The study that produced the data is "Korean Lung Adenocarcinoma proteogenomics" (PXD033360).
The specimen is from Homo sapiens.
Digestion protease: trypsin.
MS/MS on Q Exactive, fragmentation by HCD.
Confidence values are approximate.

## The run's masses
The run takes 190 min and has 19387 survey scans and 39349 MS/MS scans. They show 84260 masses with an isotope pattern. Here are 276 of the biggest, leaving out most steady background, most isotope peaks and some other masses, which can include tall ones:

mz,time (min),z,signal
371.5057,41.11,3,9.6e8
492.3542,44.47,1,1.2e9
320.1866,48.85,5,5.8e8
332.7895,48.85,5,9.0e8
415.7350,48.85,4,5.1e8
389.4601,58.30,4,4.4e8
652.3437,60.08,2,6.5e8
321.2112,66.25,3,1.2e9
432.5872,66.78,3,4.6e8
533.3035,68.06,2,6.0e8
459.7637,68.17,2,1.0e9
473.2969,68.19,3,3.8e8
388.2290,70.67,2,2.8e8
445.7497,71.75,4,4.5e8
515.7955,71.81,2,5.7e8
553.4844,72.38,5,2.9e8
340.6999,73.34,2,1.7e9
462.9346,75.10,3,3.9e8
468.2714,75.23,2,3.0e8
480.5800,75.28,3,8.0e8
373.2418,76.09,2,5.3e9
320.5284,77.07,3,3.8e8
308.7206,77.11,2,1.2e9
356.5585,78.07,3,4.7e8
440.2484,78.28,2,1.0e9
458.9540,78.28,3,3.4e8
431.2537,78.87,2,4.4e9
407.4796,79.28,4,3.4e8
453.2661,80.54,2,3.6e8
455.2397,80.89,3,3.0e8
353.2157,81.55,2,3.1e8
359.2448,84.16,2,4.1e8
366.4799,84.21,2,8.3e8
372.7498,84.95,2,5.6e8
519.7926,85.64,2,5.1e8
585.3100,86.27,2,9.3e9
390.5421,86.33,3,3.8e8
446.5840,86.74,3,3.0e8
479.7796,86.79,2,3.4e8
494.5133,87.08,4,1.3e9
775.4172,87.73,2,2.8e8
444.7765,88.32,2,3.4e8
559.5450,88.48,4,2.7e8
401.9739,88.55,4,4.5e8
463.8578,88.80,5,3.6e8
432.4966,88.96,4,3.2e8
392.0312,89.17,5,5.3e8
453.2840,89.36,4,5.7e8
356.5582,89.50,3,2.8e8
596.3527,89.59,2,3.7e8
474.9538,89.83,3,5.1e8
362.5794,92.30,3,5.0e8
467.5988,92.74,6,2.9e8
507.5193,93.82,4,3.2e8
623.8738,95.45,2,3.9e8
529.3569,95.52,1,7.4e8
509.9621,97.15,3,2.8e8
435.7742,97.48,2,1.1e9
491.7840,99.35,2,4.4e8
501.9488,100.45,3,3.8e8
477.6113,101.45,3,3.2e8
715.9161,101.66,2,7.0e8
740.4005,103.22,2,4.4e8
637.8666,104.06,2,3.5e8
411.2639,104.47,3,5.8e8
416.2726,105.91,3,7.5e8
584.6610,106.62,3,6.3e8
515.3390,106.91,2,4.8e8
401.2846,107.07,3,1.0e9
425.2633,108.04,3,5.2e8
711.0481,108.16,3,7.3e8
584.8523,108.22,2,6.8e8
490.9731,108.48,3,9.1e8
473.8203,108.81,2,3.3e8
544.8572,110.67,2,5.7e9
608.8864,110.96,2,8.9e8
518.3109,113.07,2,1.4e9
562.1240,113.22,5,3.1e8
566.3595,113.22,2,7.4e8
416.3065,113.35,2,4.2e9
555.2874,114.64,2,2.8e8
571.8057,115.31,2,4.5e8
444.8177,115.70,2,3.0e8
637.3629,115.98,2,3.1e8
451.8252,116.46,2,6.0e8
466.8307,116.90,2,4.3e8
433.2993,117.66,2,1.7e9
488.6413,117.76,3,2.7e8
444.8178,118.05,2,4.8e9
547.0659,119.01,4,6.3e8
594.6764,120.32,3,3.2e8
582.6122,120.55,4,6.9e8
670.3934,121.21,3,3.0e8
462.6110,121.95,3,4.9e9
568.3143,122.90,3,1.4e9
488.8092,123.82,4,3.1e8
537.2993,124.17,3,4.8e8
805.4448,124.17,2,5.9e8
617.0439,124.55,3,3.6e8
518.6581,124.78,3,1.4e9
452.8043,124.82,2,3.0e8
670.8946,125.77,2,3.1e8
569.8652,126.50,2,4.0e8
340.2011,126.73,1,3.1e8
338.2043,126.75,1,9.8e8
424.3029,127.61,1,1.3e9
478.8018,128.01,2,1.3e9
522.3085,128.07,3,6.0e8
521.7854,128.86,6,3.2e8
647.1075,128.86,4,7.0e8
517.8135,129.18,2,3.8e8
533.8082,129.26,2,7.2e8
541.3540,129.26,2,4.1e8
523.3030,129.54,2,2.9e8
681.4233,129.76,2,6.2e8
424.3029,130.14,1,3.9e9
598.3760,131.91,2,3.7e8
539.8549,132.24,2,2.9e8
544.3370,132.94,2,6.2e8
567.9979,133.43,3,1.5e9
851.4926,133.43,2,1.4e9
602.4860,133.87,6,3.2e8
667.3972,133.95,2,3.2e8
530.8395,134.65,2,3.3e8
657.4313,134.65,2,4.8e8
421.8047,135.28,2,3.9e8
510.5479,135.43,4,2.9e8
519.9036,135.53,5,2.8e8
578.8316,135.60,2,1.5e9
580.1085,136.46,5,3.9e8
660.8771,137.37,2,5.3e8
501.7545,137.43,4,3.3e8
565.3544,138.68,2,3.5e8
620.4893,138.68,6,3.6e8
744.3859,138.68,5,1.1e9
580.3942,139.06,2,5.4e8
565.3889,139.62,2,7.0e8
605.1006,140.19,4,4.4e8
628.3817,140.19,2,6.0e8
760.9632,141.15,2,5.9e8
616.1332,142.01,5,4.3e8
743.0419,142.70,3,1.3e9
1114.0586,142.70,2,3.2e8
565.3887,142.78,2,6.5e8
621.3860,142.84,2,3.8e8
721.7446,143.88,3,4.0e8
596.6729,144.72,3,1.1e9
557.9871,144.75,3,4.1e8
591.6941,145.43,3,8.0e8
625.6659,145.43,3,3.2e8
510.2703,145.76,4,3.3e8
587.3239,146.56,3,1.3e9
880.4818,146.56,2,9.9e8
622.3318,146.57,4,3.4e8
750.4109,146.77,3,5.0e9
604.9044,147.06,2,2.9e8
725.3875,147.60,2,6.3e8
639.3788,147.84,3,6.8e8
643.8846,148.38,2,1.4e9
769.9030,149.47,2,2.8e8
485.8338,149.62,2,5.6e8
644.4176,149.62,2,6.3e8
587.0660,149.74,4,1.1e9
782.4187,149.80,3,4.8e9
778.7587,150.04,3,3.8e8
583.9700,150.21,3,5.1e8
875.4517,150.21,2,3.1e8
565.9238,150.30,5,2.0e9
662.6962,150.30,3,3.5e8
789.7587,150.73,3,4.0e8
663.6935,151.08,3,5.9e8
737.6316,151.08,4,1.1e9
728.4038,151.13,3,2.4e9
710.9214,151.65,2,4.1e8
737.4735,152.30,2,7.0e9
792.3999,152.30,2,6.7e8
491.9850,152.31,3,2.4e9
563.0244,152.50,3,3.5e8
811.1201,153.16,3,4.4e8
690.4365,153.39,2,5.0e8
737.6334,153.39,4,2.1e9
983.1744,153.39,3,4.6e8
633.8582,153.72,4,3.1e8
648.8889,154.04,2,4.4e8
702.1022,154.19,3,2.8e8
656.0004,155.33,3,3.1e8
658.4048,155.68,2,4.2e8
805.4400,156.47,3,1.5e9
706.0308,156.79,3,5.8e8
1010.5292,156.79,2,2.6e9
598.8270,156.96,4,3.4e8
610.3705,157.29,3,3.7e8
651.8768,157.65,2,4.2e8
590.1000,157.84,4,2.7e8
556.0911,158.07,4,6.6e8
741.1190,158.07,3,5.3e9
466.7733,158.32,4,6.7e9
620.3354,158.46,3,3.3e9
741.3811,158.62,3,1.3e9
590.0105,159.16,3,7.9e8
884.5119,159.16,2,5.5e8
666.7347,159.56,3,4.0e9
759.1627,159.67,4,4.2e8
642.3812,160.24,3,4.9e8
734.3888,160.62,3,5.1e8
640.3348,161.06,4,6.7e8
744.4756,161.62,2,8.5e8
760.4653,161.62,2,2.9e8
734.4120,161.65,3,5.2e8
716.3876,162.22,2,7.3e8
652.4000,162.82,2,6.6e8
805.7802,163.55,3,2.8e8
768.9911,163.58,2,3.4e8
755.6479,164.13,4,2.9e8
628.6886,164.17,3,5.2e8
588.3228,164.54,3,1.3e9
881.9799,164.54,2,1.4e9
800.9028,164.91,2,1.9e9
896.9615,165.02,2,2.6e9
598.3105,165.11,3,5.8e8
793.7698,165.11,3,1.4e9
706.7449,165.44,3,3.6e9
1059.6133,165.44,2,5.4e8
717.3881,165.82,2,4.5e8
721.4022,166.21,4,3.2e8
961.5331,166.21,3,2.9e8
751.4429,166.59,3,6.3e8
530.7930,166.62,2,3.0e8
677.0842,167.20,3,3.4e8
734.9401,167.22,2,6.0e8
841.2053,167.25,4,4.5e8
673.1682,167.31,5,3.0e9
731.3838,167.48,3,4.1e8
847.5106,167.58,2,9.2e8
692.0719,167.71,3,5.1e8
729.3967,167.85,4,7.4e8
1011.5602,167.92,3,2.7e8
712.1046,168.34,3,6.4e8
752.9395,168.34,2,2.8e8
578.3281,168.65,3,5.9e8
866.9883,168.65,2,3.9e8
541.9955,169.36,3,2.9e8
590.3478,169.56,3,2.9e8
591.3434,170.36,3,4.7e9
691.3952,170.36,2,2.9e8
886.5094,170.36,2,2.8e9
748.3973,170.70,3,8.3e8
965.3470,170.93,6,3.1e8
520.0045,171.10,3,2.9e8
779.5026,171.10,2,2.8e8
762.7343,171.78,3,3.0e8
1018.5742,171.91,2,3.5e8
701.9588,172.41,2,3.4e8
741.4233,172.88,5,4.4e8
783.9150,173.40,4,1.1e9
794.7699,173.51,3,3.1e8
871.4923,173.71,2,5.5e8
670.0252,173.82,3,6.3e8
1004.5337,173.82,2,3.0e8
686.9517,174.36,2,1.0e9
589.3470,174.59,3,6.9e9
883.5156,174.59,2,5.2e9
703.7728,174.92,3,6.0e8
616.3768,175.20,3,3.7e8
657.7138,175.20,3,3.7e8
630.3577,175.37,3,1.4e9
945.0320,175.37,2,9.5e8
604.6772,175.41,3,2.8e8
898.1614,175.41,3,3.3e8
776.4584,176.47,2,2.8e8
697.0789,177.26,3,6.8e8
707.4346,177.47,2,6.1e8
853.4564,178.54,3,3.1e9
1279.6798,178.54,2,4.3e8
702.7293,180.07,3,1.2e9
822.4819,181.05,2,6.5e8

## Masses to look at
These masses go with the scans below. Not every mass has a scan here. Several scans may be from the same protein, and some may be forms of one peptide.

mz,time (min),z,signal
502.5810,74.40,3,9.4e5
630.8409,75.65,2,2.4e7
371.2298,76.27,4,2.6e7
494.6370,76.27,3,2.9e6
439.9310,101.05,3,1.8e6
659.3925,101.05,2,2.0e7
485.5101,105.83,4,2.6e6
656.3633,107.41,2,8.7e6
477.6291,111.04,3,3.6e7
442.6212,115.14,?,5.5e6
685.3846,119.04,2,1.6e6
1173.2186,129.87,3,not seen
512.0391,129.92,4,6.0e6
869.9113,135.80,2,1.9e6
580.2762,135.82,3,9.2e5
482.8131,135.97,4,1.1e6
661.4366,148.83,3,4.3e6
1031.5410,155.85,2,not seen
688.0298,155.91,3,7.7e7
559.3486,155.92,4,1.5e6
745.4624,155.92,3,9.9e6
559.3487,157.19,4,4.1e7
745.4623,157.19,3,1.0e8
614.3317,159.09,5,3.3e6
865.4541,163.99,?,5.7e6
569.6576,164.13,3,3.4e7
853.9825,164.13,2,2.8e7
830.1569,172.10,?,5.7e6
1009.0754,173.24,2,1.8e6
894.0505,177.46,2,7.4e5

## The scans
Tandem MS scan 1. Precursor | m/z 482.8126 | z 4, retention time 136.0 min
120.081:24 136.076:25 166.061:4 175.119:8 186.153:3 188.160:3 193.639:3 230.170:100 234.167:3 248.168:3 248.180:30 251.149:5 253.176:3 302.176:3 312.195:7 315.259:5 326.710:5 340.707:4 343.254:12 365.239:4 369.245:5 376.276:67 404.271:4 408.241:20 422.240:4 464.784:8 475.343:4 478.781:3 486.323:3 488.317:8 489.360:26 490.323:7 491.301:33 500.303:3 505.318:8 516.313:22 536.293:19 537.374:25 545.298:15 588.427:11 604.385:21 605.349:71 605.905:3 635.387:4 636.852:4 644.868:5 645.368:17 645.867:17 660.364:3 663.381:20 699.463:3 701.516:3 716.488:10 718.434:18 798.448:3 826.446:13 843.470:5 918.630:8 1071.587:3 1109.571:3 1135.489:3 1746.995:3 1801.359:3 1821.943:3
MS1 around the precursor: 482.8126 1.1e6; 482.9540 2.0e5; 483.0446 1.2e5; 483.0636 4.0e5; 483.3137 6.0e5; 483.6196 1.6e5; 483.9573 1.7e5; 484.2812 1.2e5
Peak annotations:
F immonium 120.081
cleaved tag 230.170
a(1) 315.259
b(1) 343.254
y(1) 376.276
y(6)+++ 404.271
y(2) 489.360
b(2) 490.323
y(5)++ 537.374
y(3) 588.427
b(3) 605.349
y(6)++ 605.905
y(4)-NH3 699.463
y(4) 716.488
b(4) 718.434
Sequences that fit:
* [+229.1629]-LFDIHK[+229.1629]QVLK[+229.1629] | confident, 99%
Protein: Glutathione synthetase (GSS, P48637)

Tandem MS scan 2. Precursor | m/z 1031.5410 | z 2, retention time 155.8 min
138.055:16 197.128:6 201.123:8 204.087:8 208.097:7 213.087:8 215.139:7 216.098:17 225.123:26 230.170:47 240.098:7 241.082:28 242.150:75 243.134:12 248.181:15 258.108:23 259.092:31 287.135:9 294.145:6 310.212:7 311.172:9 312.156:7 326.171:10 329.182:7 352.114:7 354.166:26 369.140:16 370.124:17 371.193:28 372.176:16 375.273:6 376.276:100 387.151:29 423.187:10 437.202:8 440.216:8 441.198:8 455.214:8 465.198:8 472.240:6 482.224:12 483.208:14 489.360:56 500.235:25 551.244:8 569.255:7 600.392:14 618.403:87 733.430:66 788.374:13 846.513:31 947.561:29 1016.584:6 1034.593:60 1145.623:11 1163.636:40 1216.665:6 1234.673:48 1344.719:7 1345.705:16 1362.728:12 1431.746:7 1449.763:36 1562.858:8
Peak annotations:
int. TI-H2O 197.128
int. LS 201.123
int. TI 215.139
int. SQ 216.098
b(2)-NH3 225.123
cleaved tag 230.170
int. QE-H2O 240.098
int. EE-H2O 241.082
b(2) 242.150
int. EL 243.134
int. QE 258.108
int. EE 259.092
int. SQA 287.135
int. LSQ-H2O 311.172
int. LSQ 329.182
b(3)-NH3 354.166
int. QEE-H2O 369.140
b(3) 371.193
int. EEL 372.176
y(1) 376.276
int. QEE 387.151
a(4) 472.240
b(4)-H2O 482.224
b(4)-NH3 483.208
y(2) 489.360
b(4) 500.235
y(3)-H2O 600.392
y(3) 618.403
y(4) 733.430
y(5) 846.513
y(6) 947.561
y(7)-H2O 1016.584
y(7) 1034.593
y(8)-H2O 1145.623
y(8) 1163.636
y(9)-H2O 1216.665
y(9) 1234.673
y(10)-H2O 1344.719
y(10)-NH3 1345.705
y(10) 1362.728
y(11)-H2O 1431.746
y(11) 1449.763
y(12) 1562.858
Sequences that fit:
* LQEELSQAESTIDELK[+229.1629] | confident, 99%
Protein: Dynactin subunit 1 (DCTN1, Q14203)

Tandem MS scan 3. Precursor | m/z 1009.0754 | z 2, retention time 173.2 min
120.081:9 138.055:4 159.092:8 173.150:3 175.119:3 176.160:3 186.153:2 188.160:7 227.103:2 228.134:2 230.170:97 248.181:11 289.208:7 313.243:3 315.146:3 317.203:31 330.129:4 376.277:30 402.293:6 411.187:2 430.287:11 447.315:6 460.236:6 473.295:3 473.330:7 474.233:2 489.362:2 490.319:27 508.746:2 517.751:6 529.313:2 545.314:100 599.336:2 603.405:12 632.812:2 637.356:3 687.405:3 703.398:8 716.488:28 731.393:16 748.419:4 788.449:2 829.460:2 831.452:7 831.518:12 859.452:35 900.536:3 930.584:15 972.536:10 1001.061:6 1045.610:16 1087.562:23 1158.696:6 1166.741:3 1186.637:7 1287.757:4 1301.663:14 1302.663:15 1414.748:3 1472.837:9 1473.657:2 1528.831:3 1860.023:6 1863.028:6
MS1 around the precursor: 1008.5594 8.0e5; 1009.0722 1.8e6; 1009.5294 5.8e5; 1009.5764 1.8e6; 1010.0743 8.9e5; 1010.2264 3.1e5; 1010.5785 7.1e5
Peak annotations:
W immonium 159.092
int. LN 228.134
cleaved tag 230.170
a(1) 289.208
int. WQ 315.146
b(1) 317.203
int. DVD 330.129
y(1) 376.277
a(2) 402.293
b(2) 430.287
y(2)-NH3 473.295
y(2) 490.319
b(3) 545.314
y(3) 603.405
a(4) 703.398
y(4) 716.488
b(4) 731.393
a(5) 831.452
y(5) 831.518
b(5) 859.452
y(6) 930.584
b(6) 972.536
y(7) 1045.610
b(7) 1087.562
y(8) 1158.696
b(8) 1186.637
b(9) 1301.663
b(9) 13C 1302.663
b(10) 1414.748
y(10) 1472.837
Sequences that fit:
* [+229.1629]-SLDWQIDVDLLNK[+229.1629] | confident, 99%
Protein: 26S proteasome non-ATPase regulatory subunit 6 (PSMD6, Q15008)

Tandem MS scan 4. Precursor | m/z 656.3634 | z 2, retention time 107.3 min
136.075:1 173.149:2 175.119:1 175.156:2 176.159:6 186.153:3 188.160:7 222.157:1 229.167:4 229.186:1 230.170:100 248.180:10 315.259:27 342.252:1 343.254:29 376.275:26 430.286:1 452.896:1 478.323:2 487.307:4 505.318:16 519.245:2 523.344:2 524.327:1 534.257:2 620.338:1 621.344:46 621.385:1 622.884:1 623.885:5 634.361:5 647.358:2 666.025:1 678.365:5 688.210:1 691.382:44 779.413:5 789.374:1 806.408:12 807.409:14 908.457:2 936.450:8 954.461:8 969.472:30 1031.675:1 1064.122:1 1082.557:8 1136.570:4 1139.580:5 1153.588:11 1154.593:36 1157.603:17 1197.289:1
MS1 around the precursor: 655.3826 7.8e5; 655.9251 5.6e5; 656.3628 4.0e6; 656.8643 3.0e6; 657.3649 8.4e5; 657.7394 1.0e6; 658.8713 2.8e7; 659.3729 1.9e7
Peak annotations:
Y immonium 136.075
cleaved tag 230.170
a(1) 315.259
b(1) 343.254
y(1) 376.275
a(2) 478.323
y(2)-H2O 487.307
y(2) 505.318
b(3) 621.344
y(3) 634.361
parent-H2O++ 647.358
b(4) 678.365
y(4) 691.382
a(5) 779.413
y(5) 806.408
b(5) 807.409
a(6) 908.457
b(6) 936.450
y(6) 969.472
Sequences that fit:
* [+229.1629]-IYDGEEK[+229.1629] | confident, 99%
Protein: Vacuolar protein-sorting-associated protein 36 (VPS36, Q86VN1)

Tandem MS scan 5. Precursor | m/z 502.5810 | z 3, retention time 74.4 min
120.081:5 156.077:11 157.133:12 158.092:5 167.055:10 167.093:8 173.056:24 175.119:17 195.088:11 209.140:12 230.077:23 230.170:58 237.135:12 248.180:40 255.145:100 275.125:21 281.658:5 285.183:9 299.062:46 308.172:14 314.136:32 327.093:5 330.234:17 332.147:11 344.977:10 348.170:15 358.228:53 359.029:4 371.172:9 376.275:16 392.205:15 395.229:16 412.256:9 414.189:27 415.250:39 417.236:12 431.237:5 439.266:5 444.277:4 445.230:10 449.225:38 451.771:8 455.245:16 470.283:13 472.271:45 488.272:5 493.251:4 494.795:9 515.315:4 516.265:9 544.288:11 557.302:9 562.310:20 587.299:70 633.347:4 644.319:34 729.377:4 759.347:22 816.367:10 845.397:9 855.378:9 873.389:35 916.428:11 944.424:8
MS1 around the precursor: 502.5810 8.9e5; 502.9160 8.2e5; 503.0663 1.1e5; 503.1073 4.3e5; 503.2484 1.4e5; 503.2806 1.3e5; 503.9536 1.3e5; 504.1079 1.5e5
Peak annotations:
int. GH-CO 167.093
int. GD 173.056
int. GH 195.088
int. GGD 230.077
cleaved tag 230.170
y(2)-H2O 237.135
y(2) 255.145
int. HH 275.125
y(5)++ 281.658
int. LGH 308.172
a(1) 330.234
int. GHH 332.147
b(1) 358.228
y(3) 392.205
b(2) 415.250
a(3) 444.277
int. LGHH 445.230
y(4) 449.225
b(3)-NH3 455.245
b(3) 472.271
y(5) 562.310
b(4) 587.299
y(6) 633.347
b(5) 644.319
b(6) 759.347
b(7) 816.367
a(8) 845.397
b(8)-H2O 855.378
b(8) 873.389
a(9) 916.428
b(9) 944.424
Sequences that fit:
* [+229.1629]-QGGDGDGGALGHHV | confident, 99%
Protein: Septin-2 (SEPTIN2, Q15019)

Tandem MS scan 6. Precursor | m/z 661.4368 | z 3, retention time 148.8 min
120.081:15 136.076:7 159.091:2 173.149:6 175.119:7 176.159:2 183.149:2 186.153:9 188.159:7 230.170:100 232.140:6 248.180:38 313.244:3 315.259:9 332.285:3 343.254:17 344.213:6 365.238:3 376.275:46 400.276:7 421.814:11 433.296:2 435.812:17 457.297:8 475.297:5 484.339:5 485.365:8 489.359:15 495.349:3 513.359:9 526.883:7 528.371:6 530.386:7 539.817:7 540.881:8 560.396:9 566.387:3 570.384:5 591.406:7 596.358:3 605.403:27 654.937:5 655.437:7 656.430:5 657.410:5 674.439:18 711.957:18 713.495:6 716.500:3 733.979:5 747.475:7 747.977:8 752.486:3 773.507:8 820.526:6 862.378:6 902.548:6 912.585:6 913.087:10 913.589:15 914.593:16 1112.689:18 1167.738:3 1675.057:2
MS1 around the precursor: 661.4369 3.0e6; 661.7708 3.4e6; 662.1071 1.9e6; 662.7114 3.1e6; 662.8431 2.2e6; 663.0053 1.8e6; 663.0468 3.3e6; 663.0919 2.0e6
Peak annotations:
cleaved tag 230.170
a(1) 315.259
b(1) 343.254
y(1) 376.275
b(2) 400.276
b(4)++ 435.812
b(5)++ 484.339
a(3) 485.365
y(2) 489.359
b(3)-H2O 495.349
b(3) 513.359
int. GLK[+229.1629] 528.371
b(6)++ 540.881
y(3) 560.396
b(7)++ 605.403
b(8)++ 654.937
parent-H2O+++ 655.437
y(4)-H2O 656.430
y(4)-NH3 657.410
y(4) 674.439
b(9)++ 711.957
b(10)++ 747.475
b(10)++ 13C 747.977
y(5) 773.507
y(11)++ 820.526
y(6) 902.548
y(8) 1112.689
Sequences that fit:
* [+229.1629]-LGLK[+229.1629]PLEVNAIK[+229.1629] | confident, 99%
Protein: U4/U6.U5 tri-snRNP-associated protein 1 (SART1, O43290)

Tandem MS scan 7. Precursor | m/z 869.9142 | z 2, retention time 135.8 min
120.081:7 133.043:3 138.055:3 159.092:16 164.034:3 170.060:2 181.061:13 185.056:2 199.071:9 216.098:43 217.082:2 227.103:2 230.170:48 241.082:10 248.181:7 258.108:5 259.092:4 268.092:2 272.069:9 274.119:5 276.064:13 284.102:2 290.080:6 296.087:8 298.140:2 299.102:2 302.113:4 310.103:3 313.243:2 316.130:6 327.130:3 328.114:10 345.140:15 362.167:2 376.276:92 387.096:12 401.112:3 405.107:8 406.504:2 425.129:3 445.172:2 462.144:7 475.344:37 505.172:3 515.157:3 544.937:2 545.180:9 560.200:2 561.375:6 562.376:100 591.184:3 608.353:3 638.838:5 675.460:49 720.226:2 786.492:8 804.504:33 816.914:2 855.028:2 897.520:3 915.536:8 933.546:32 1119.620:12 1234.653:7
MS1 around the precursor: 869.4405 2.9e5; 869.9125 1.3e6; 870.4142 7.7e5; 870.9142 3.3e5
Peak annotations:
C(cam) immonium 133.043
W immonium 159.092
b(2)-NH3 199.071
b(2) 216.098
cleaved tag 230.170
int. EE-H2O 241.082
int. QE 258.108
int. EE 259.092
int. EC[+57.0215]-H2O 272.069
int. DW-CO 274.119
int. C[+57.0215]D 276.064
int. EC[+57.0215] 290.080
int. DW 302.113
int. WE 316.130
b(3)-H2O 327.130
b(3)-NH3 328.114
b(3) 345.140
y(1) 376.276
int. EC[+57.0215]D-H2O 387.096
int. EC[+57.0215]D 405.107
int. WEE 445.172
int. C[+57.0215]DW 462.144
y(2) 475.344
b(4) 505.172
int. DWEE 560.200
y(3) 562.376
int. EC[+57.0215]DW 591.184
y(4) 675.460
y(5)-H2O 786.492
y(5) 804.504
y(6)-H2O 915.536
y(6) 933.546
y(7) 1119.620
y(8) 1234.653
Sequences that fit:
* SQEC[+57.0215]DWEEISVK[+229.1629] | confident, 99%
Protein: Periplakin (PPL, O60437)

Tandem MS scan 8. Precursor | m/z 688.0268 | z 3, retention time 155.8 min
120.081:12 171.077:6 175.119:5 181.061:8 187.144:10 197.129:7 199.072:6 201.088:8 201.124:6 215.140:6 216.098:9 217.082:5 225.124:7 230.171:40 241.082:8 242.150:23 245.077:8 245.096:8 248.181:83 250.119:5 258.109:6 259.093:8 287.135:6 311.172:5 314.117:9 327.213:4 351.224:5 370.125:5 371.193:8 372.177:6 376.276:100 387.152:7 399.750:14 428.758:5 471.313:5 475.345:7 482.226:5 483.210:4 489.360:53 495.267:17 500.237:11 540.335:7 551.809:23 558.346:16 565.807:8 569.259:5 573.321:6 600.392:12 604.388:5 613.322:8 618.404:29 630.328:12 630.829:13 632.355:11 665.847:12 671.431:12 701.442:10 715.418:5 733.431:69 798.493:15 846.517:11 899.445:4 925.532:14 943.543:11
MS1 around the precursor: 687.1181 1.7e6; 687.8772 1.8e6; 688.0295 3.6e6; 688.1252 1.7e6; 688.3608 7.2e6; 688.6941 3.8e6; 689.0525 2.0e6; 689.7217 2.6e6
Same neutral mass as scan 2, in a different charge state and at about the same time. Shared peaks include scan 2's b(2), b(3), b(4), y(1), y(2), y(3), y(4) and y(5).
Peak annotations:
int. TI-CO 187.144
int. TI-H2O 197.129
int. ES-H2O 199.072
int. AE 201.088
int. LS 201.124
int. TI 215.140
int. SQ 216.098
int. ES 217.082
b(2)-NH3 225.124
cleaved tag 230.171
int. EE-H2O 241.082
b(2) 242.150
int. DE 245.077
int. QE 258.109
int. EE 259.093
int. SQA 287.135
b(3) 371.193
int. EEL 372.177
y(1) 376.276
int. QEE 387.152
b(4)-H2O 482.226
b(4)-NH3 483.210
y(2) 489.360
b(4) 500.237
y(8)-H2O++ 573.321
y(3)-H2O 600.392
b(5) 613.322
y(3) 618.404
y(4)-H2O 715.418
y(4) 733.431
y(5) 846.517
b(8) 899.445
Sequences that fit:
* LQEELSQAESTIDELK[+229.1629] | confident, 99%
Protein: Dynactin subunit 1 (DCTN1, Q14203)

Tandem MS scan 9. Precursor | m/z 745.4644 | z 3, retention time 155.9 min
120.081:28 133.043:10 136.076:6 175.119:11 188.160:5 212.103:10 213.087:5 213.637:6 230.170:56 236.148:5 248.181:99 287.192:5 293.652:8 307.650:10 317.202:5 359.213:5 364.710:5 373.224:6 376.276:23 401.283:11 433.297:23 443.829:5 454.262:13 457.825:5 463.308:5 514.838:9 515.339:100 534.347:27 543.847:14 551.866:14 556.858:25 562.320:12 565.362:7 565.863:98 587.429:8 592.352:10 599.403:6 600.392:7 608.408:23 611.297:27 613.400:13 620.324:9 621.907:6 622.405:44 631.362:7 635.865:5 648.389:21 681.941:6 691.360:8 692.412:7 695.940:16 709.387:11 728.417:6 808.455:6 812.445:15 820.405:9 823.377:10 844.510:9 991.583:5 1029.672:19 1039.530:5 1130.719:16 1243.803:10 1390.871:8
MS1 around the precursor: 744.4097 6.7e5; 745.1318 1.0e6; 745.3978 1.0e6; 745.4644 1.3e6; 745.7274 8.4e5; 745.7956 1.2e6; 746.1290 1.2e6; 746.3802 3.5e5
Peak annotations:
F immonium 120.081
int. PN 212.103
cleaved tag 230.170
y(5)-NH3++ 364.710
y(5)++ 373.224
y(1) 376.276
b(3)++ 401.283
y(2) 433.297
b(4)++ 457.825
b(5)++ 515.339
y(3) 534.347
b(6)-H2O++ 556.858
b(6)++ 565.863
b(1) 587.429
b(7)-H2O++ 613.400
b(7)++ 622.405
y(4)-NH3 631.362
y(4) 648.389
b(8)++ 695.940
y(5)-NH3 728.417
y(6) 844.510
y(7) 991.583
b(5) 1029.672
b(6) 1130.719
b(7) 1243.803
b(8) 1390.871
Sequences that fit:
* [+229.1629]-K[+229.1629]LTLDTIFVPNTGK[+229.1629] | confident, 99%
Protein: Non-selective voltage-gated ion channel VDAC3 (VDAC3, Q9Y277)

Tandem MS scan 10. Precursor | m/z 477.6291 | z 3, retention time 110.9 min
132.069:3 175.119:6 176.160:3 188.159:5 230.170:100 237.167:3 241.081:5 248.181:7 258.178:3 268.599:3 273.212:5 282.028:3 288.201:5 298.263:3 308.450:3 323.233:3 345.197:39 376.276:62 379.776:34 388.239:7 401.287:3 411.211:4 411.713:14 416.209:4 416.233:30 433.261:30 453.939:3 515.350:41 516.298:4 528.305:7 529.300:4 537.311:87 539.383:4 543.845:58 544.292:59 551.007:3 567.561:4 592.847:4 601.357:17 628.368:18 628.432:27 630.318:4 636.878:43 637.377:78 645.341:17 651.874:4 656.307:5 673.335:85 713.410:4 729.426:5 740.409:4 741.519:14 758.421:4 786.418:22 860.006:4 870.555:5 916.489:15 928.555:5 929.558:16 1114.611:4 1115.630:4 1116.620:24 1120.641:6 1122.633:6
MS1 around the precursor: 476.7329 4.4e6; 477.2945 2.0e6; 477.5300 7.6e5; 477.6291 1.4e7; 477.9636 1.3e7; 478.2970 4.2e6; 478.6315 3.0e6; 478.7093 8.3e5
Peak annotations:
cleaved tag 230.170
y(2)-NH3++ 258.178
y(3)++ 323.233
b(1) 345.197
y(1) 376.276
y(4)++ 379.776
a(2) 388.239
b(2) 416.233
y(2)-NH3 515.350
a(3) 516.298
b(7)++ 528.305
y(7)++ 543.845
b(3) 544.292
y(3)-NH3 628.432
a(4) 645.341
b(4)-NH3 656.307
b(4) 673.335
y(4)-NH3 741.519
a(5) 758.421
b(5) 786.418
y(5)-NH3 870.555
Sequences that fit:
* [+229.1629]-DAQELLRK[+229.1629] | confident, 98%
Protein: Periplakin (PPL, O60437)

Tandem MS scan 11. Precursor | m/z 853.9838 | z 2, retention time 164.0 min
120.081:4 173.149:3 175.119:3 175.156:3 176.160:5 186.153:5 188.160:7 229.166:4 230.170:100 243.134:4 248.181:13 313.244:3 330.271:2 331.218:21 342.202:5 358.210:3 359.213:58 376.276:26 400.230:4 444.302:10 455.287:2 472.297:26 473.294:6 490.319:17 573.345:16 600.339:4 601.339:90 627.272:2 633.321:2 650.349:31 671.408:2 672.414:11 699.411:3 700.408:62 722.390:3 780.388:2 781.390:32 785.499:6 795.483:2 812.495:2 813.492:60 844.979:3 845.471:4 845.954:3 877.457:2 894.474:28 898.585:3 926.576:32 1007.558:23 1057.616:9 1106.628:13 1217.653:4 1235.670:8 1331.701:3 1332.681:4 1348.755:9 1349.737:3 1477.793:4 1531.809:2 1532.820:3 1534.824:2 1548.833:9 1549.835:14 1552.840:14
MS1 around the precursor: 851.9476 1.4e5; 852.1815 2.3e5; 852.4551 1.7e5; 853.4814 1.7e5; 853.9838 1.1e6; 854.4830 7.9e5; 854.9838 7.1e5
Peak annotations:
cleaved tag 230.170
int. LE 243.134
a(1) 331.218
int. LEV 342.202
b(1) 359.213
y(1) 376.276
a(2) 444.302
int. LEVL 455.287
b(2) 472.297
y(2)-NH3 473.294
y(2) 490.319
a(3) 573.345
b(3) 601.339
y(3)-NH3 633.321
y(3) 650.349
a(4) 672.414
b(4) 700.408
y(4) 781.390
a(5) 785.499
b(5)-H2O 795.483
b(5) 813.492
parent-H2O++ 844.979
parent-NH3++ 845.471
y(5) 894.474
a(6) 898.585
b(6) 926.576
y(6) 1007.558
b(7) 1057.616
y(7) 1106.628
b(8) 1217.653
y(8) 1235.670
b(9) 1331.701
y(9) 1348.755
Sequences that fit:
* [+229.1629]-ELEVLLMC[+57.0215]NK[+229.1629] | confident, 99%
Protein: Large ribosomal subunit protein eL32 (RPL32, P62910)

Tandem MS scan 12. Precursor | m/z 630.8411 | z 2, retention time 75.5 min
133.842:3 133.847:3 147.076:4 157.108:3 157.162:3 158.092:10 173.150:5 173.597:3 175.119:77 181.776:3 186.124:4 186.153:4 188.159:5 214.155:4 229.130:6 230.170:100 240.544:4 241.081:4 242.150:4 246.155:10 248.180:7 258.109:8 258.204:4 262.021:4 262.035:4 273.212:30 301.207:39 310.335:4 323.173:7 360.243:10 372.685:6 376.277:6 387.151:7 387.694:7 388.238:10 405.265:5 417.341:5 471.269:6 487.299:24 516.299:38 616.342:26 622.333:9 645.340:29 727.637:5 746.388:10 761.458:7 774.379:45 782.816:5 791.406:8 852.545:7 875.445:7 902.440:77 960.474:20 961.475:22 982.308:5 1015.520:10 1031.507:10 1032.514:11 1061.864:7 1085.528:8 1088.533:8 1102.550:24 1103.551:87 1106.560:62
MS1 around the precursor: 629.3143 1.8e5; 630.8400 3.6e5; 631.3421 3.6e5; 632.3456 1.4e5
Peak annotations:
y(1)-H2O 157.108
y(1)-NH3 158.092
y(1) 175.119
int. QI-CO 214.155
y(2)-NH3 229.130
cleaved tag 230.170
int. QI 242.150
y(2) 246.155
int. QE 258.109
a(1) 273.212
b(1) 301.207
a(2) 360.243
int. QEE 387.151
b(2) 388.238
y(4) 487.299
b(3) 516.299
y(5) 616.342
parent-NH3++ 622.333
b(4) 645.340
a(5) 746.388
b(5) 774.379
b(6) 902.440
y(8) 960.474
y(8) 13C 961.475
b(7) 1015.520
Sequences that fit:
* [+229.1629]-ASQEEQIAR | confident, 99%
Protein: Periplakin (PPL, O60437)

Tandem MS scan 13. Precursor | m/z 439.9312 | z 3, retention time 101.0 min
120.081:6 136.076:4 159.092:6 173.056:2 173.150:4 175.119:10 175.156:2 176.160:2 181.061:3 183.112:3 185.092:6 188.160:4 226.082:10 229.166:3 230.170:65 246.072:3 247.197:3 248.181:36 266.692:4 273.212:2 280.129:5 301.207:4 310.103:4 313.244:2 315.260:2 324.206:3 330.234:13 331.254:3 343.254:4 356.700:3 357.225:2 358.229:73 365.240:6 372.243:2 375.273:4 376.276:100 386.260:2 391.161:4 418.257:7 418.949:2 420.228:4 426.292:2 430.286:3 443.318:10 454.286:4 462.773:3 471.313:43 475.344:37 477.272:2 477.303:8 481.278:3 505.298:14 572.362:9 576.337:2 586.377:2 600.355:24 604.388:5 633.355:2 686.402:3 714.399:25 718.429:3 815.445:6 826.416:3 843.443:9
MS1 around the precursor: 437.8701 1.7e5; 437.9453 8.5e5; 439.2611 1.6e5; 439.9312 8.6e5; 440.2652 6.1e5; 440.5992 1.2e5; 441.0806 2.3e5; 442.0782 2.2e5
Peak annotations:
cleaved tag 230.170
a(1) 330.234
b(1) 358.229
y(1) 376.276
a(2) 443.318
b(2)-NH3 454.286
b(2) 471.313
y(2) 475.344
a(3) 572.362
y(3)-H2O 586.377
b(3) 600.355
y(3) 604.388
a(4) 686.402
b(4) 714.399
y(4) 718.429
a(5) 815.445
b(5)-NH3 826.416
b(5) 843.443
Sequences that fit:
* [+229.1629]-QLENEVK[+229.1629] | confident, 99%
Protein: Periplakin (PPL, O60437)

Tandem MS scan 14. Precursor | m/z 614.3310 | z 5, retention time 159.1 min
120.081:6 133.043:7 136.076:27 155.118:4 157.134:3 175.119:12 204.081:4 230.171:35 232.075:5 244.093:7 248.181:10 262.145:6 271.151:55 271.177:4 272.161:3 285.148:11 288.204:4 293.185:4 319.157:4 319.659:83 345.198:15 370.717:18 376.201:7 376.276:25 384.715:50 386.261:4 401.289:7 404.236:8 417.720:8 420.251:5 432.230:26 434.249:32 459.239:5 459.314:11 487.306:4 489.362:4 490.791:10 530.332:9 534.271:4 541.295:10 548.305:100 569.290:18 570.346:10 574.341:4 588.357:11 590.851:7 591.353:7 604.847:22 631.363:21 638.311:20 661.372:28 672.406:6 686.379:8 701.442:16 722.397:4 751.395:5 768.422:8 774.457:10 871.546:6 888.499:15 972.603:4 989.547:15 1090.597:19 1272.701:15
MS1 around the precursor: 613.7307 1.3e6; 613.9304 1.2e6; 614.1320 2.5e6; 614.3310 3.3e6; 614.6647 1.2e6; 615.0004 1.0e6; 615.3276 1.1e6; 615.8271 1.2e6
Peak annotations:
C(cam) immonium 133.043
Y immonium 136.076
cleaved tag 230.171
int. TGL 272.161
y(1) 376.276
b(6)++ 384.715
b(7)++ 434.249
y(2)-CH4SO 459.314
b(8)++ 490.791
b(9)++ 548.305
b(4) 574.341
y(3)-CH4SO 588.357
b(10)++ 604.847
b(5) 631.363
b(11)++ 686.379
y(4)-CH4SO 701.442
b(6) 768.422
y(6)-CH4SO 871.546
Sequences that fit:
* [+229.1629]-AATTGHVIDIYAC[+57.0215]ALDQTGLLEM[+15.9949]K[+229.1629] selected as M+2 | probable, 90%
Protein: Protein transport protein Sec23A (SEC23A, Q15436)

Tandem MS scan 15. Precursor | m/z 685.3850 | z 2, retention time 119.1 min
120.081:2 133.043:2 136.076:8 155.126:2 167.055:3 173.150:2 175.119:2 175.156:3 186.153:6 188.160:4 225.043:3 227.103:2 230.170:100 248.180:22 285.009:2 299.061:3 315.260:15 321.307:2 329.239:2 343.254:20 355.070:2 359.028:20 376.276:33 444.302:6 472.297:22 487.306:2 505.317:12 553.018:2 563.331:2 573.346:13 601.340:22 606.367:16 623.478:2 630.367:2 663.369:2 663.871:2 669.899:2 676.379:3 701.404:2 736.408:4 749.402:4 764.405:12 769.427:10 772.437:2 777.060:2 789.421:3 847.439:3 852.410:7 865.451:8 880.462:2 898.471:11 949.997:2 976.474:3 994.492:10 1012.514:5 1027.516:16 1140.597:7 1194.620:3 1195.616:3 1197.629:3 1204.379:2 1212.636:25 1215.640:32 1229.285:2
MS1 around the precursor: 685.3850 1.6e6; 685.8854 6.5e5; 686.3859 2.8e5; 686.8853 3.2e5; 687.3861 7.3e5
Peak annotations:
Y immonium 136.076
cleaved tag 230.170
a(1) 315.260
b(1) 343.254
y(1) 376.276
a(2) 444.302
b(2) 472.297
y(2)-H2O 487.306
y(2) 505.317
a(3) 573.346
b(3) 601.340
y(3) 606.367
parent-H2O++ 676.379
a(4) 736.408
b(4) 764.405
y(4) 769.427
b(5)-H2O 847.439
b(5) 865.451
y(5)-H2O 880.462
y(5) 898.471
b(6)-H2O 976.474
b(6) 994.492
y(6) 1027.516
Sequences that fit:
* [+229.1629]-LEEYTEK[+229.1629] | confident, 99%
Protein: Mitochondrial genome maintenance exonuclease 1 (MGME1, Q9BQP7)

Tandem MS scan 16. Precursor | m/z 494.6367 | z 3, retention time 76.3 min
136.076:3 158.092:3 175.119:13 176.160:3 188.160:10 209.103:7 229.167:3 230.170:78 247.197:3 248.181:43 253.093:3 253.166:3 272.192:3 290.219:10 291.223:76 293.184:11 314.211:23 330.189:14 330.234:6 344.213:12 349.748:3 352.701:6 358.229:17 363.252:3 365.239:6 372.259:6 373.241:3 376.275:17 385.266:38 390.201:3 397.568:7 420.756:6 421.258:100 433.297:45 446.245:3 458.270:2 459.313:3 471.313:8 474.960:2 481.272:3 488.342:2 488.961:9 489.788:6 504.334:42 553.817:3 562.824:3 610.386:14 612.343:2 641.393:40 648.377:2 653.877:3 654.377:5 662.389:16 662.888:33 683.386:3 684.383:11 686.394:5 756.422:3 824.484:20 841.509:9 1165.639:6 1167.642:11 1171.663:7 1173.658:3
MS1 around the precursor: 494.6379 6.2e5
Peak annotations:
int. HA 209.103
cleaved tag 230.170
int. DH 253.093
b(3)++ 314.211
a(1) 330.234
b(1) 358.229
y(1) 376.275
b(5)++ 421.258
y(2) 433.297
b(2) 471.313
b(6)-NH3++ 481.272
parent-NH3+++ 488.961
b(6)++ 489.788
y(3) 504.334
b(8)++ 553.817
b(3)-NH3 610.386
y(4) 641.393
y(5) 756.422
b(5)-NH3 824.484
b(5) 841.509
Sequences that fit:
* [+229.1629]-QIRVDHAGK[+229.1629] | confident, 99%
Protein: RNA-binding protein 3 (RBM3, P98179)

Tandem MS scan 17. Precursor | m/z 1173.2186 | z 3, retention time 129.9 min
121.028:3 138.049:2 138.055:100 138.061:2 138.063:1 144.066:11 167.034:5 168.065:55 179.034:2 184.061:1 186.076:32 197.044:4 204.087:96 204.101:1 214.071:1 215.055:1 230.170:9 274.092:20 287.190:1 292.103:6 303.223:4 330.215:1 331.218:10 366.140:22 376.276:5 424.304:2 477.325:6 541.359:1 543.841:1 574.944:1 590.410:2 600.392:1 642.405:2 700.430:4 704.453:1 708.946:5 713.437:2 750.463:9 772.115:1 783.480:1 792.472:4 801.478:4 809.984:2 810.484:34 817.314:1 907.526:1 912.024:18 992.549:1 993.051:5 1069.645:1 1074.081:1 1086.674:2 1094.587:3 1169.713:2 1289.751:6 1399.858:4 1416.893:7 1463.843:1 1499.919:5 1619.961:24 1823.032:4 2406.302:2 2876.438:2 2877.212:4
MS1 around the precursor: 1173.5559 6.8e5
Peak annotations:
HexNAc fragment 138.055
HexNAc fragment 144.066
HexNAc-2H2O 168.065
HexNAc-H2O 186.076
HexNAc 204.087
cleaved tag 230.170
NeuAc-H2O 274.092
NeuAc 292.103
a(1) 303.223
b(1) 331.218
HexHexNAc 366.140
y(1) 376.276
y(2) 477.325
b(3) 541.359
y(8)++ 543.841
y(3) 590.410
b(4) 642.405
y(4) 704.453
Y0++ 708.946
b(5) 713.437
Y1++ 810.484
Y2++ 912.024
Y3++ 993.051
y(8)-NH3 1069.645
Y4++ 1074.081
y(8) 1086.674
Y0 1416.893
Y1 1619.961
Y2 1823.032
Sequences that fit:
* [+229.1629]-TPLTANITK[+229.1629] carrying about 2101 Da of N-glycan of unsettled composition | probable, 90%
Protein: Immunoglobulin alpha-2 heavy chain (P0DOX2) (or a close relative)

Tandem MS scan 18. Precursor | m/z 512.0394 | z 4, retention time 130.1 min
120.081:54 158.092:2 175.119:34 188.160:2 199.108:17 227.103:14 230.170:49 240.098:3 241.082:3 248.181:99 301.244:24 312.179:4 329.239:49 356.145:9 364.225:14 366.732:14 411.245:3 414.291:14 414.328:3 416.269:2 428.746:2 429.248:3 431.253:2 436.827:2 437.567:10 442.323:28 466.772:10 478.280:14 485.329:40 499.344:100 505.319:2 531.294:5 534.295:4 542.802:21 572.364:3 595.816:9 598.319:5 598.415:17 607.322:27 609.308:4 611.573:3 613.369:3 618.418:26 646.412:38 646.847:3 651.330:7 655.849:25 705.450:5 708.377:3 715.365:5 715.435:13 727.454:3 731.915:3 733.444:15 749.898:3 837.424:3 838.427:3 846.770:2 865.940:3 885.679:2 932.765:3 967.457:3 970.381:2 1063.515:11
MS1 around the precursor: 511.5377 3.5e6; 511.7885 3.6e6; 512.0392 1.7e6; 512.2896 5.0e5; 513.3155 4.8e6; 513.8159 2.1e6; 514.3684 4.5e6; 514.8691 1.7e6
Peak annotations:
cleaved tag 230.170
y(4)++ 366.732
b(2) 414.291
y(5)++ 431.253
y(6)++ 466.772
b(3) 485.329
y(2) 505.319
y(7)++ 531.294
y(8)++ 595.816
b(4) 598.415
y(9)-NH3++ 651.330
y(10)-H2O++ 715.365
y(4)-NH3 715.435
b(5) 727.454
Sequences that fit:
* [+229.1629]-LAALEQEEAEAREK[+229.1629] | confident, 99%
Protein: Periplakin (PPL, O60437)

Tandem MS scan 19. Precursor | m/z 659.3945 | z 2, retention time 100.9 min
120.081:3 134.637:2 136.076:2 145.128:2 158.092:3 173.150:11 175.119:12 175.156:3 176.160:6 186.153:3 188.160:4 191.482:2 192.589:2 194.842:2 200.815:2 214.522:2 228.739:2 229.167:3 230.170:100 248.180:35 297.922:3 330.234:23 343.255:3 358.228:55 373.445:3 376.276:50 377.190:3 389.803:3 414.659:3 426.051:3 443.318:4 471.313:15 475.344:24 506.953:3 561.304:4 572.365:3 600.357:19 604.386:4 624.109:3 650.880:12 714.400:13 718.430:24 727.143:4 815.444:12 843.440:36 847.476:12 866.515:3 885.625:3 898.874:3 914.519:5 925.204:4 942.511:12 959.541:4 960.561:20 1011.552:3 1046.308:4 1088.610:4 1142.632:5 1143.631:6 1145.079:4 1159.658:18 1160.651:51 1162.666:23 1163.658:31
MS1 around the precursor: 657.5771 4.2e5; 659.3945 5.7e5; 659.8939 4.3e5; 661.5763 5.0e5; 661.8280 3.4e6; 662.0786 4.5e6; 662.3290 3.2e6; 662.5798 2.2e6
Same neutral mass as scan 13, at another charge and at about the same time. Shared peaks include scan 13's b(2), b(3), b(4), b(5), y(1), y(2), y(3) and y(4).
Peak annotations:
cleaved tag 230.170
a(1) 330.234
b(1) 358.228
y(1) 376.276
a(2) 443.318
b(2) 471.313
y(2) 475.344
a(3) 572.365
b(3) 600.357
y(3) 604.386
parent-NH3++ 650.880
b(4) 714.400
y(4) 718.430
a(5) 815.444
b(5) 843.440
y(5) 847.476
a(6) 914.519
b(6) 942.511
y(6) 960.561
Sequences that fit:
* [+229.1629]-QLENEVK[+229.1629] | confident, 99%
Protein: Periplakin (PPL, O60437)

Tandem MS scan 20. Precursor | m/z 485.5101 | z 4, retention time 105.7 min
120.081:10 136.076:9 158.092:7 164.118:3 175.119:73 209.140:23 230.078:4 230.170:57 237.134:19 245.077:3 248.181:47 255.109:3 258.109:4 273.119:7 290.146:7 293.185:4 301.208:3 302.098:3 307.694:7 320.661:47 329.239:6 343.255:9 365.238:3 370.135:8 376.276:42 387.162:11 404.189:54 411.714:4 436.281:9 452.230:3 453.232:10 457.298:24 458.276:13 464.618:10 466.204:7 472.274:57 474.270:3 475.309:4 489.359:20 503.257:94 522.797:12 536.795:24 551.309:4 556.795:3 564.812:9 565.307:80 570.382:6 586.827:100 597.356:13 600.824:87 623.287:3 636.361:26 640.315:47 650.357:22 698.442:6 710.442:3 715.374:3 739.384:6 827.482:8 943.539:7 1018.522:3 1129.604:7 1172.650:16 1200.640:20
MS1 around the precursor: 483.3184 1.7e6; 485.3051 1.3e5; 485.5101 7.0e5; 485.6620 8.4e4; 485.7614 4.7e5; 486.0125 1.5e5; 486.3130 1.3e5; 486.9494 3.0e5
Peak annotations:
y(1)-NH3 158.092
y(1) 175.119
int. VH-CO 209.140
int. ND 230.078
cleaved tag 230.170
int. VH 237.134
int. DE 245.077
int. EGA 258.109
y(2)-NH3 273.119
y(2) 290.146
int. DEG 302.098
b(3)++ 307.694
y(5)++ 320.661
b(1) 343.255
y(3)-NH3 387.162
y(3) 404.189
b(2) 458.276
int. HVND 466.204
b(6)++ 472.274
y(4) 503.257
b(7)++ 536.795
b(8)-NH3++ 556.795
b(8)++ 565.307
b(3)-NH3 597.356
b(9)++ 600.824
y(5)-NH3 623.287
y(5) 640.315
b(10)++ 650.357
b(4)-NH3 710.442
y(6) 739.384
b(6) 943.539
b(8) 1129.604
a(9) 1172.650
b(9) 1200.640
Sequences that fit:
* [+229.1629]-IDRLTDEGAVHVNDR | confident, 99%
Protein: Protein transport protein Sec24B (SEC24B, O95487)

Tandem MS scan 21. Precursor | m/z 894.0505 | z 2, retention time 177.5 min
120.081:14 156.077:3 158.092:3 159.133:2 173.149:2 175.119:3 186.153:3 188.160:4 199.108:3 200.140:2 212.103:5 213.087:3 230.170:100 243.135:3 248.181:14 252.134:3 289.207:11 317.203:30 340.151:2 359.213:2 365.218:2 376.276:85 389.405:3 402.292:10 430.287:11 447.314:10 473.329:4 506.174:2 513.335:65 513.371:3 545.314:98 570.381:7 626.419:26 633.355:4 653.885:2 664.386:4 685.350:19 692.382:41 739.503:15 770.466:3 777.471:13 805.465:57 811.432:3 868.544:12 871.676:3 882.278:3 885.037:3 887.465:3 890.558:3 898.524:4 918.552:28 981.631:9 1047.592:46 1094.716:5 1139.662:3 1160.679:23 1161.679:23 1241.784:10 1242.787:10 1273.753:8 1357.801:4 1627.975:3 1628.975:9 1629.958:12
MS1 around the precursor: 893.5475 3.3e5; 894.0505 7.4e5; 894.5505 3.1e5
Peak annotations:
F immonium 120.081
cleaved tag 230.170
int. IE 243.135
a(1) 289.207
b(1) 317.203
y(1) 376.276
a(2) 402.292
b(2) 430.287
y(2) 513.335
b(3) 545.314
y(3) 626.419
a(4) 664.386
b(4) 692.382
y(4) 739.503
a(5) 777.471
b(5) 805.465
y(5) 868.544
parent-NH3++ 885.037
a(6) 890.558
b(6) 918.552
y(6) 981.631
b(7) 1047.592
y(7) 1094.716
b(8) 1160.679
b(8) 13C 1161.679
y(8) 1241.784
y(8) 13C 1242.787
b(9) 1273.753
Sequences that fit:
* [+229.1629]-SLDFLIELLHK[+229.1629] selected as M+1 | confident, 99%
Protein: Dynactin subunit 1 (DCTN1, Q14203)

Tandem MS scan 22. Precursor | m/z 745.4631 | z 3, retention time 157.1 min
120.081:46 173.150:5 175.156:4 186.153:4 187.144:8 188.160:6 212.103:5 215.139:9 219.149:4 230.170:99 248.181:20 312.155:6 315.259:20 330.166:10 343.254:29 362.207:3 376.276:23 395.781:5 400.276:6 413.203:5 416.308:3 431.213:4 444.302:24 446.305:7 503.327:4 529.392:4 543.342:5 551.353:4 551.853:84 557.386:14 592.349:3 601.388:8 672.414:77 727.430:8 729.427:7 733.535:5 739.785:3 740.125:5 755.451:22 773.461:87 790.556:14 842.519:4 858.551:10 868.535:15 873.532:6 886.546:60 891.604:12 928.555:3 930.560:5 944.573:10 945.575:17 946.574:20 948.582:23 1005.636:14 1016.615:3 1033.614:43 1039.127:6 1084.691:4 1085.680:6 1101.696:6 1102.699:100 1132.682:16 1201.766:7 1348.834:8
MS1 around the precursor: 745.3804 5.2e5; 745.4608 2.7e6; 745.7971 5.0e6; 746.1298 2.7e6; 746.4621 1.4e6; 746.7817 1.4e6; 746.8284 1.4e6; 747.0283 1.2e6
Peak annotations:
F immonium 120.081
int. TL-CO 187.144
int. PN 212.103
int. TL 215.139
cleaved tag 230.170
int. TLD-H2O 312.155
a(1) 315.259
int. TLD 330.166
b(1) 343.254
int. TIF 362.207
y(1) 376.276
y(3)++ 395.781
a(2) 416.308
int. TLDT 431.213
b(2) 444.302
y(4)++ 446.305
y(5)++ 503.327
a(3) 529.392
y(6)-NH3++ 543.342
y(6)++ 551.853
b(3) 557.386
y(7)++ 601.388
b(4) 672.414
int. PNTGK[+229.1629] 727.430
y(2) 733.535
parent-NH3+++ 739.785
parent-NH3+++ 13C 740.125
b(5)-H2O 755.451
b(5) 773.461
y(3) 790.556
a(6) 858.551
b(6)-H2O 868.535
b(6) 886.546
y(4) 891.604
y(13)++ 946.574
b(7) 1033.614
y(6)-H2O 1084.691
y(6)-NH3 1085.680
y(6) 1102.699
b(8) 1132.682
y(7) 1201.766
y(8) 1348.834
Sequences that fit:
* [+229.1629]-LTLDTIFVPNTGK[+229.1629]K[+229.1629] | confident, 99%
Protein: Non-selective voltage-gated ion channel VDAC3 (VDAC3, Q9Y277)

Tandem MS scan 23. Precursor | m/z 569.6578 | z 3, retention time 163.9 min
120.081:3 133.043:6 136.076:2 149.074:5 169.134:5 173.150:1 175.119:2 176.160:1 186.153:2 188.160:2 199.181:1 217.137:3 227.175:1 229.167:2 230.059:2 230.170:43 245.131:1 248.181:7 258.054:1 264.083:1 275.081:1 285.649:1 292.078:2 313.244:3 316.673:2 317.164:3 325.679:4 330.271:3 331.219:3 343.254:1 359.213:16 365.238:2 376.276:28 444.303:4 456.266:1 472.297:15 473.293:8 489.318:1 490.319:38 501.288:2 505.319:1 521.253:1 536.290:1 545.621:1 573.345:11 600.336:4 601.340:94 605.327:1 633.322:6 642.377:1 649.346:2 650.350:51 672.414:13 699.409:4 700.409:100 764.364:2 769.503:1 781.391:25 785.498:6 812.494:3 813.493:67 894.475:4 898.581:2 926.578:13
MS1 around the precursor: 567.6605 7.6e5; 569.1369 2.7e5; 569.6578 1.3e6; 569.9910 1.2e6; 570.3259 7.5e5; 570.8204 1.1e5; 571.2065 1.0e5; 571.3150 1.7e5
The same neutral mass as scan 11, in a different charge state and at about the same time. Recurring here: scan 11's b(4), b(5), b(6), y(1), y(2), y(3), y(4) and y(5).
Peak annotations:
C(cam) immonium 133.043
int. LL-CO 199.181
int. LM-CO 217.137
int. LL 227.175
cleaved tag 230.170
int. LM 245.131
int. MC[+57.0215]-CO 264.083
int. C[+57.0215]N 275.081
int. MC[+57.0215] 292.078
y(3)-NH3++ 317.164
y(3)++ 325.679
a(1) 331.219
b(1) 359.213
y(1) 376.276
a(2) 444.303
b(2) 472.297
y(2)-NH3 473.293
y(2) 490.319
a(3) 573.345
b(3) 601.340
y(3)-NH3 633.322
y(3) 650.350
a(4) 672.414
b(4) 700.409
y(4)-NH3 764.364
y(4) 781.391
a(5) 785.498
b(5) 813.493
y(5) 894.475
a(6) 898.581
b(6) 926.578
Sequences that fit:
* [+229.1629]-ELEVLLMC[+57.0215]NK[+229.1629] | confident, 99%
Protein: Large ribosomal subunit protein eL32 (RPL32, P62910)

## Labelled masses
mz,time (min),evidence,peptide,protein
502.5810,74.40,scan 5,[+229.1629]-QGGDGDGGALGHHV,SEPTIN2
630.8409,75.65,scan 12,[+229.1629]-ASQEEQIAR,PPL
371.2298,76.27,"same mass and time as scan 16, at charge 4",[+229.1629]-QIRVDHAGK[+229.1629],RBM3
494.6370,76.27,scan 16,[+229.1629]-QIRVDHAGK[+229.1629],RBM3
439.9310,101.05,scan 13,[+229.1629]-QLENEVK[+229.1629],PPL
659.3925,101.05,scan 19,[+229.1629]-QLENEVK[+229.1629],PPL
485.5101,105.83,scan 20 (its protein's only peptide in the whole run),[+229.1629]-IDRLTDEGAVHVNDR,SEC24B (rests on one peptide)
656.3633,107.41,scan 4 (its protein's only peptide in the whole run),[+229.1629]-IYDGEEK[+229.1629],VPS36 (rests on one peptide)
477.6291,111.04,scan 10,[+229.1629]-DAQELLRK[+229.1629],PPL
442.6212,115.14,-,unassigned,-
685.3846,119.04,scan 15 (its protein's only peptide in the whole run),[+229.1629]-LEEYTEK[+229.1629],MGME1 (rests on one peptide)
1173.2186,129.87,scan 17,[+229.1629]-TPLTANITK[+229.1629] carrying about 2101 Da of N-glycan of unsettled composition,Immunoglobulin alpha-2 heavy chain (P0DOX2) (or a close relative)
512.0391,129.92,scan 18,[+229.1629]-LAALEQEEAEAREK[+229.1629],PPL
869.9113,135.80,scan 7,SQEC[+57.0215]DWEEISVK[+229.1629],PPL
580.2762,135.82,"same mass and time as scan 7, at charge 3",SQEC[+57.0215]DWEEISVK[+229.1629],PPL
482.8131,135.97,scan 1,[+229.1629]-LFDIHK[+229.1629]QVLK[+229.1629],GSS
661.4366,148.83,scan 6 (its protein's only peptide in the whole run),[+229.1629]-LGLK[+229.1629]PLEVNAIK[+229.1629],SART1 (rests on one peptide)
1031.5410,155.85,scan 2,LQEELSQAESTIDELK[+229.1629],DCTN1
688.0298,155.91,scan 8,LQEELSQAESTIDELK[+229.1629],DCTN1
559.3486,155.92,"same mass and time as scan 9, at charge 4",[+229.1629]-K[+229.1629]LTLDTIFVPNTGK[+229.1629],VDAC3
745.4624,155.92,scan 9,[+229.1629]-K[+229.1629]LTLDTIFVPNTGK[+229.1629],VDAC3
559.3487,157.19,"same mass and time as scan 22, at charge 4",[+229.1629]-LTLDTIFVPNTGK[+229.1629]K[+229.1629],VDAC3
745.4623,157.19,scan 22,[+229.1629]-LTLDTIFVPNTGK[+229.1629]K[+229.1629],VDAC3
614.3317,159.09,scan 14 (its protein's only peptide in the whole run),[+229.1629]-AATTGHVIDIYAC[+57.0215]ALDQTGLLEM[+15.9949]K[+229.1629] selected as M+2,SEC23A (rests on one peptide)
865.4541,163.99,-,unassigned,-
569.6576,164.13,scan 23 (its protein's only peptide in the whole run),[+229.1629]-ELEVLLMC[+57.0215]NK[+229.1629],RPL32 (rests on one peptide)
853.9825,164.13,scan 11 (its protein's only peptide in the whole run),[+229.1629]-ELEVLLMC[+57.0215]NK[+229.1629],RPL32 (rests on one peptide)
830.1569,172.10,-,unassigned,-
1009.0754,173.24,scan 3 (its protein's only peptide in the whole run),[+229.1629]-SLDWQIDVDLLNK[+229.1629],PSMD6 (rests on one peptide)
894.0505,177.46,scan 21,[+229.1629]-SLDFLIELLHK[+229.1629] selected as M+1,DCTN1

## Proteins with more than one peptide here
- Scans 2, 8 and 21: 2 peptides of Dynactin subunit 1 (DCTN1, Q14203). These scans cover residues 412-427 and 698-708 of its 1278 residues.
- Scans 7, 10, 12, 13, 18 and 19: 5 peptides of Periplakin (PPL, O60437). These scans cover residues 331-338, 908-914, 1330-1338, 1427-1440 and 1690-1701 of its 1756 residues.
- Scans 9 and 22: 2 peptides of Non-selective voltage-gated ion channel VDAC3 (VDAC3, Q9Y277). These scans cover residues 96-110 of its 283 residues.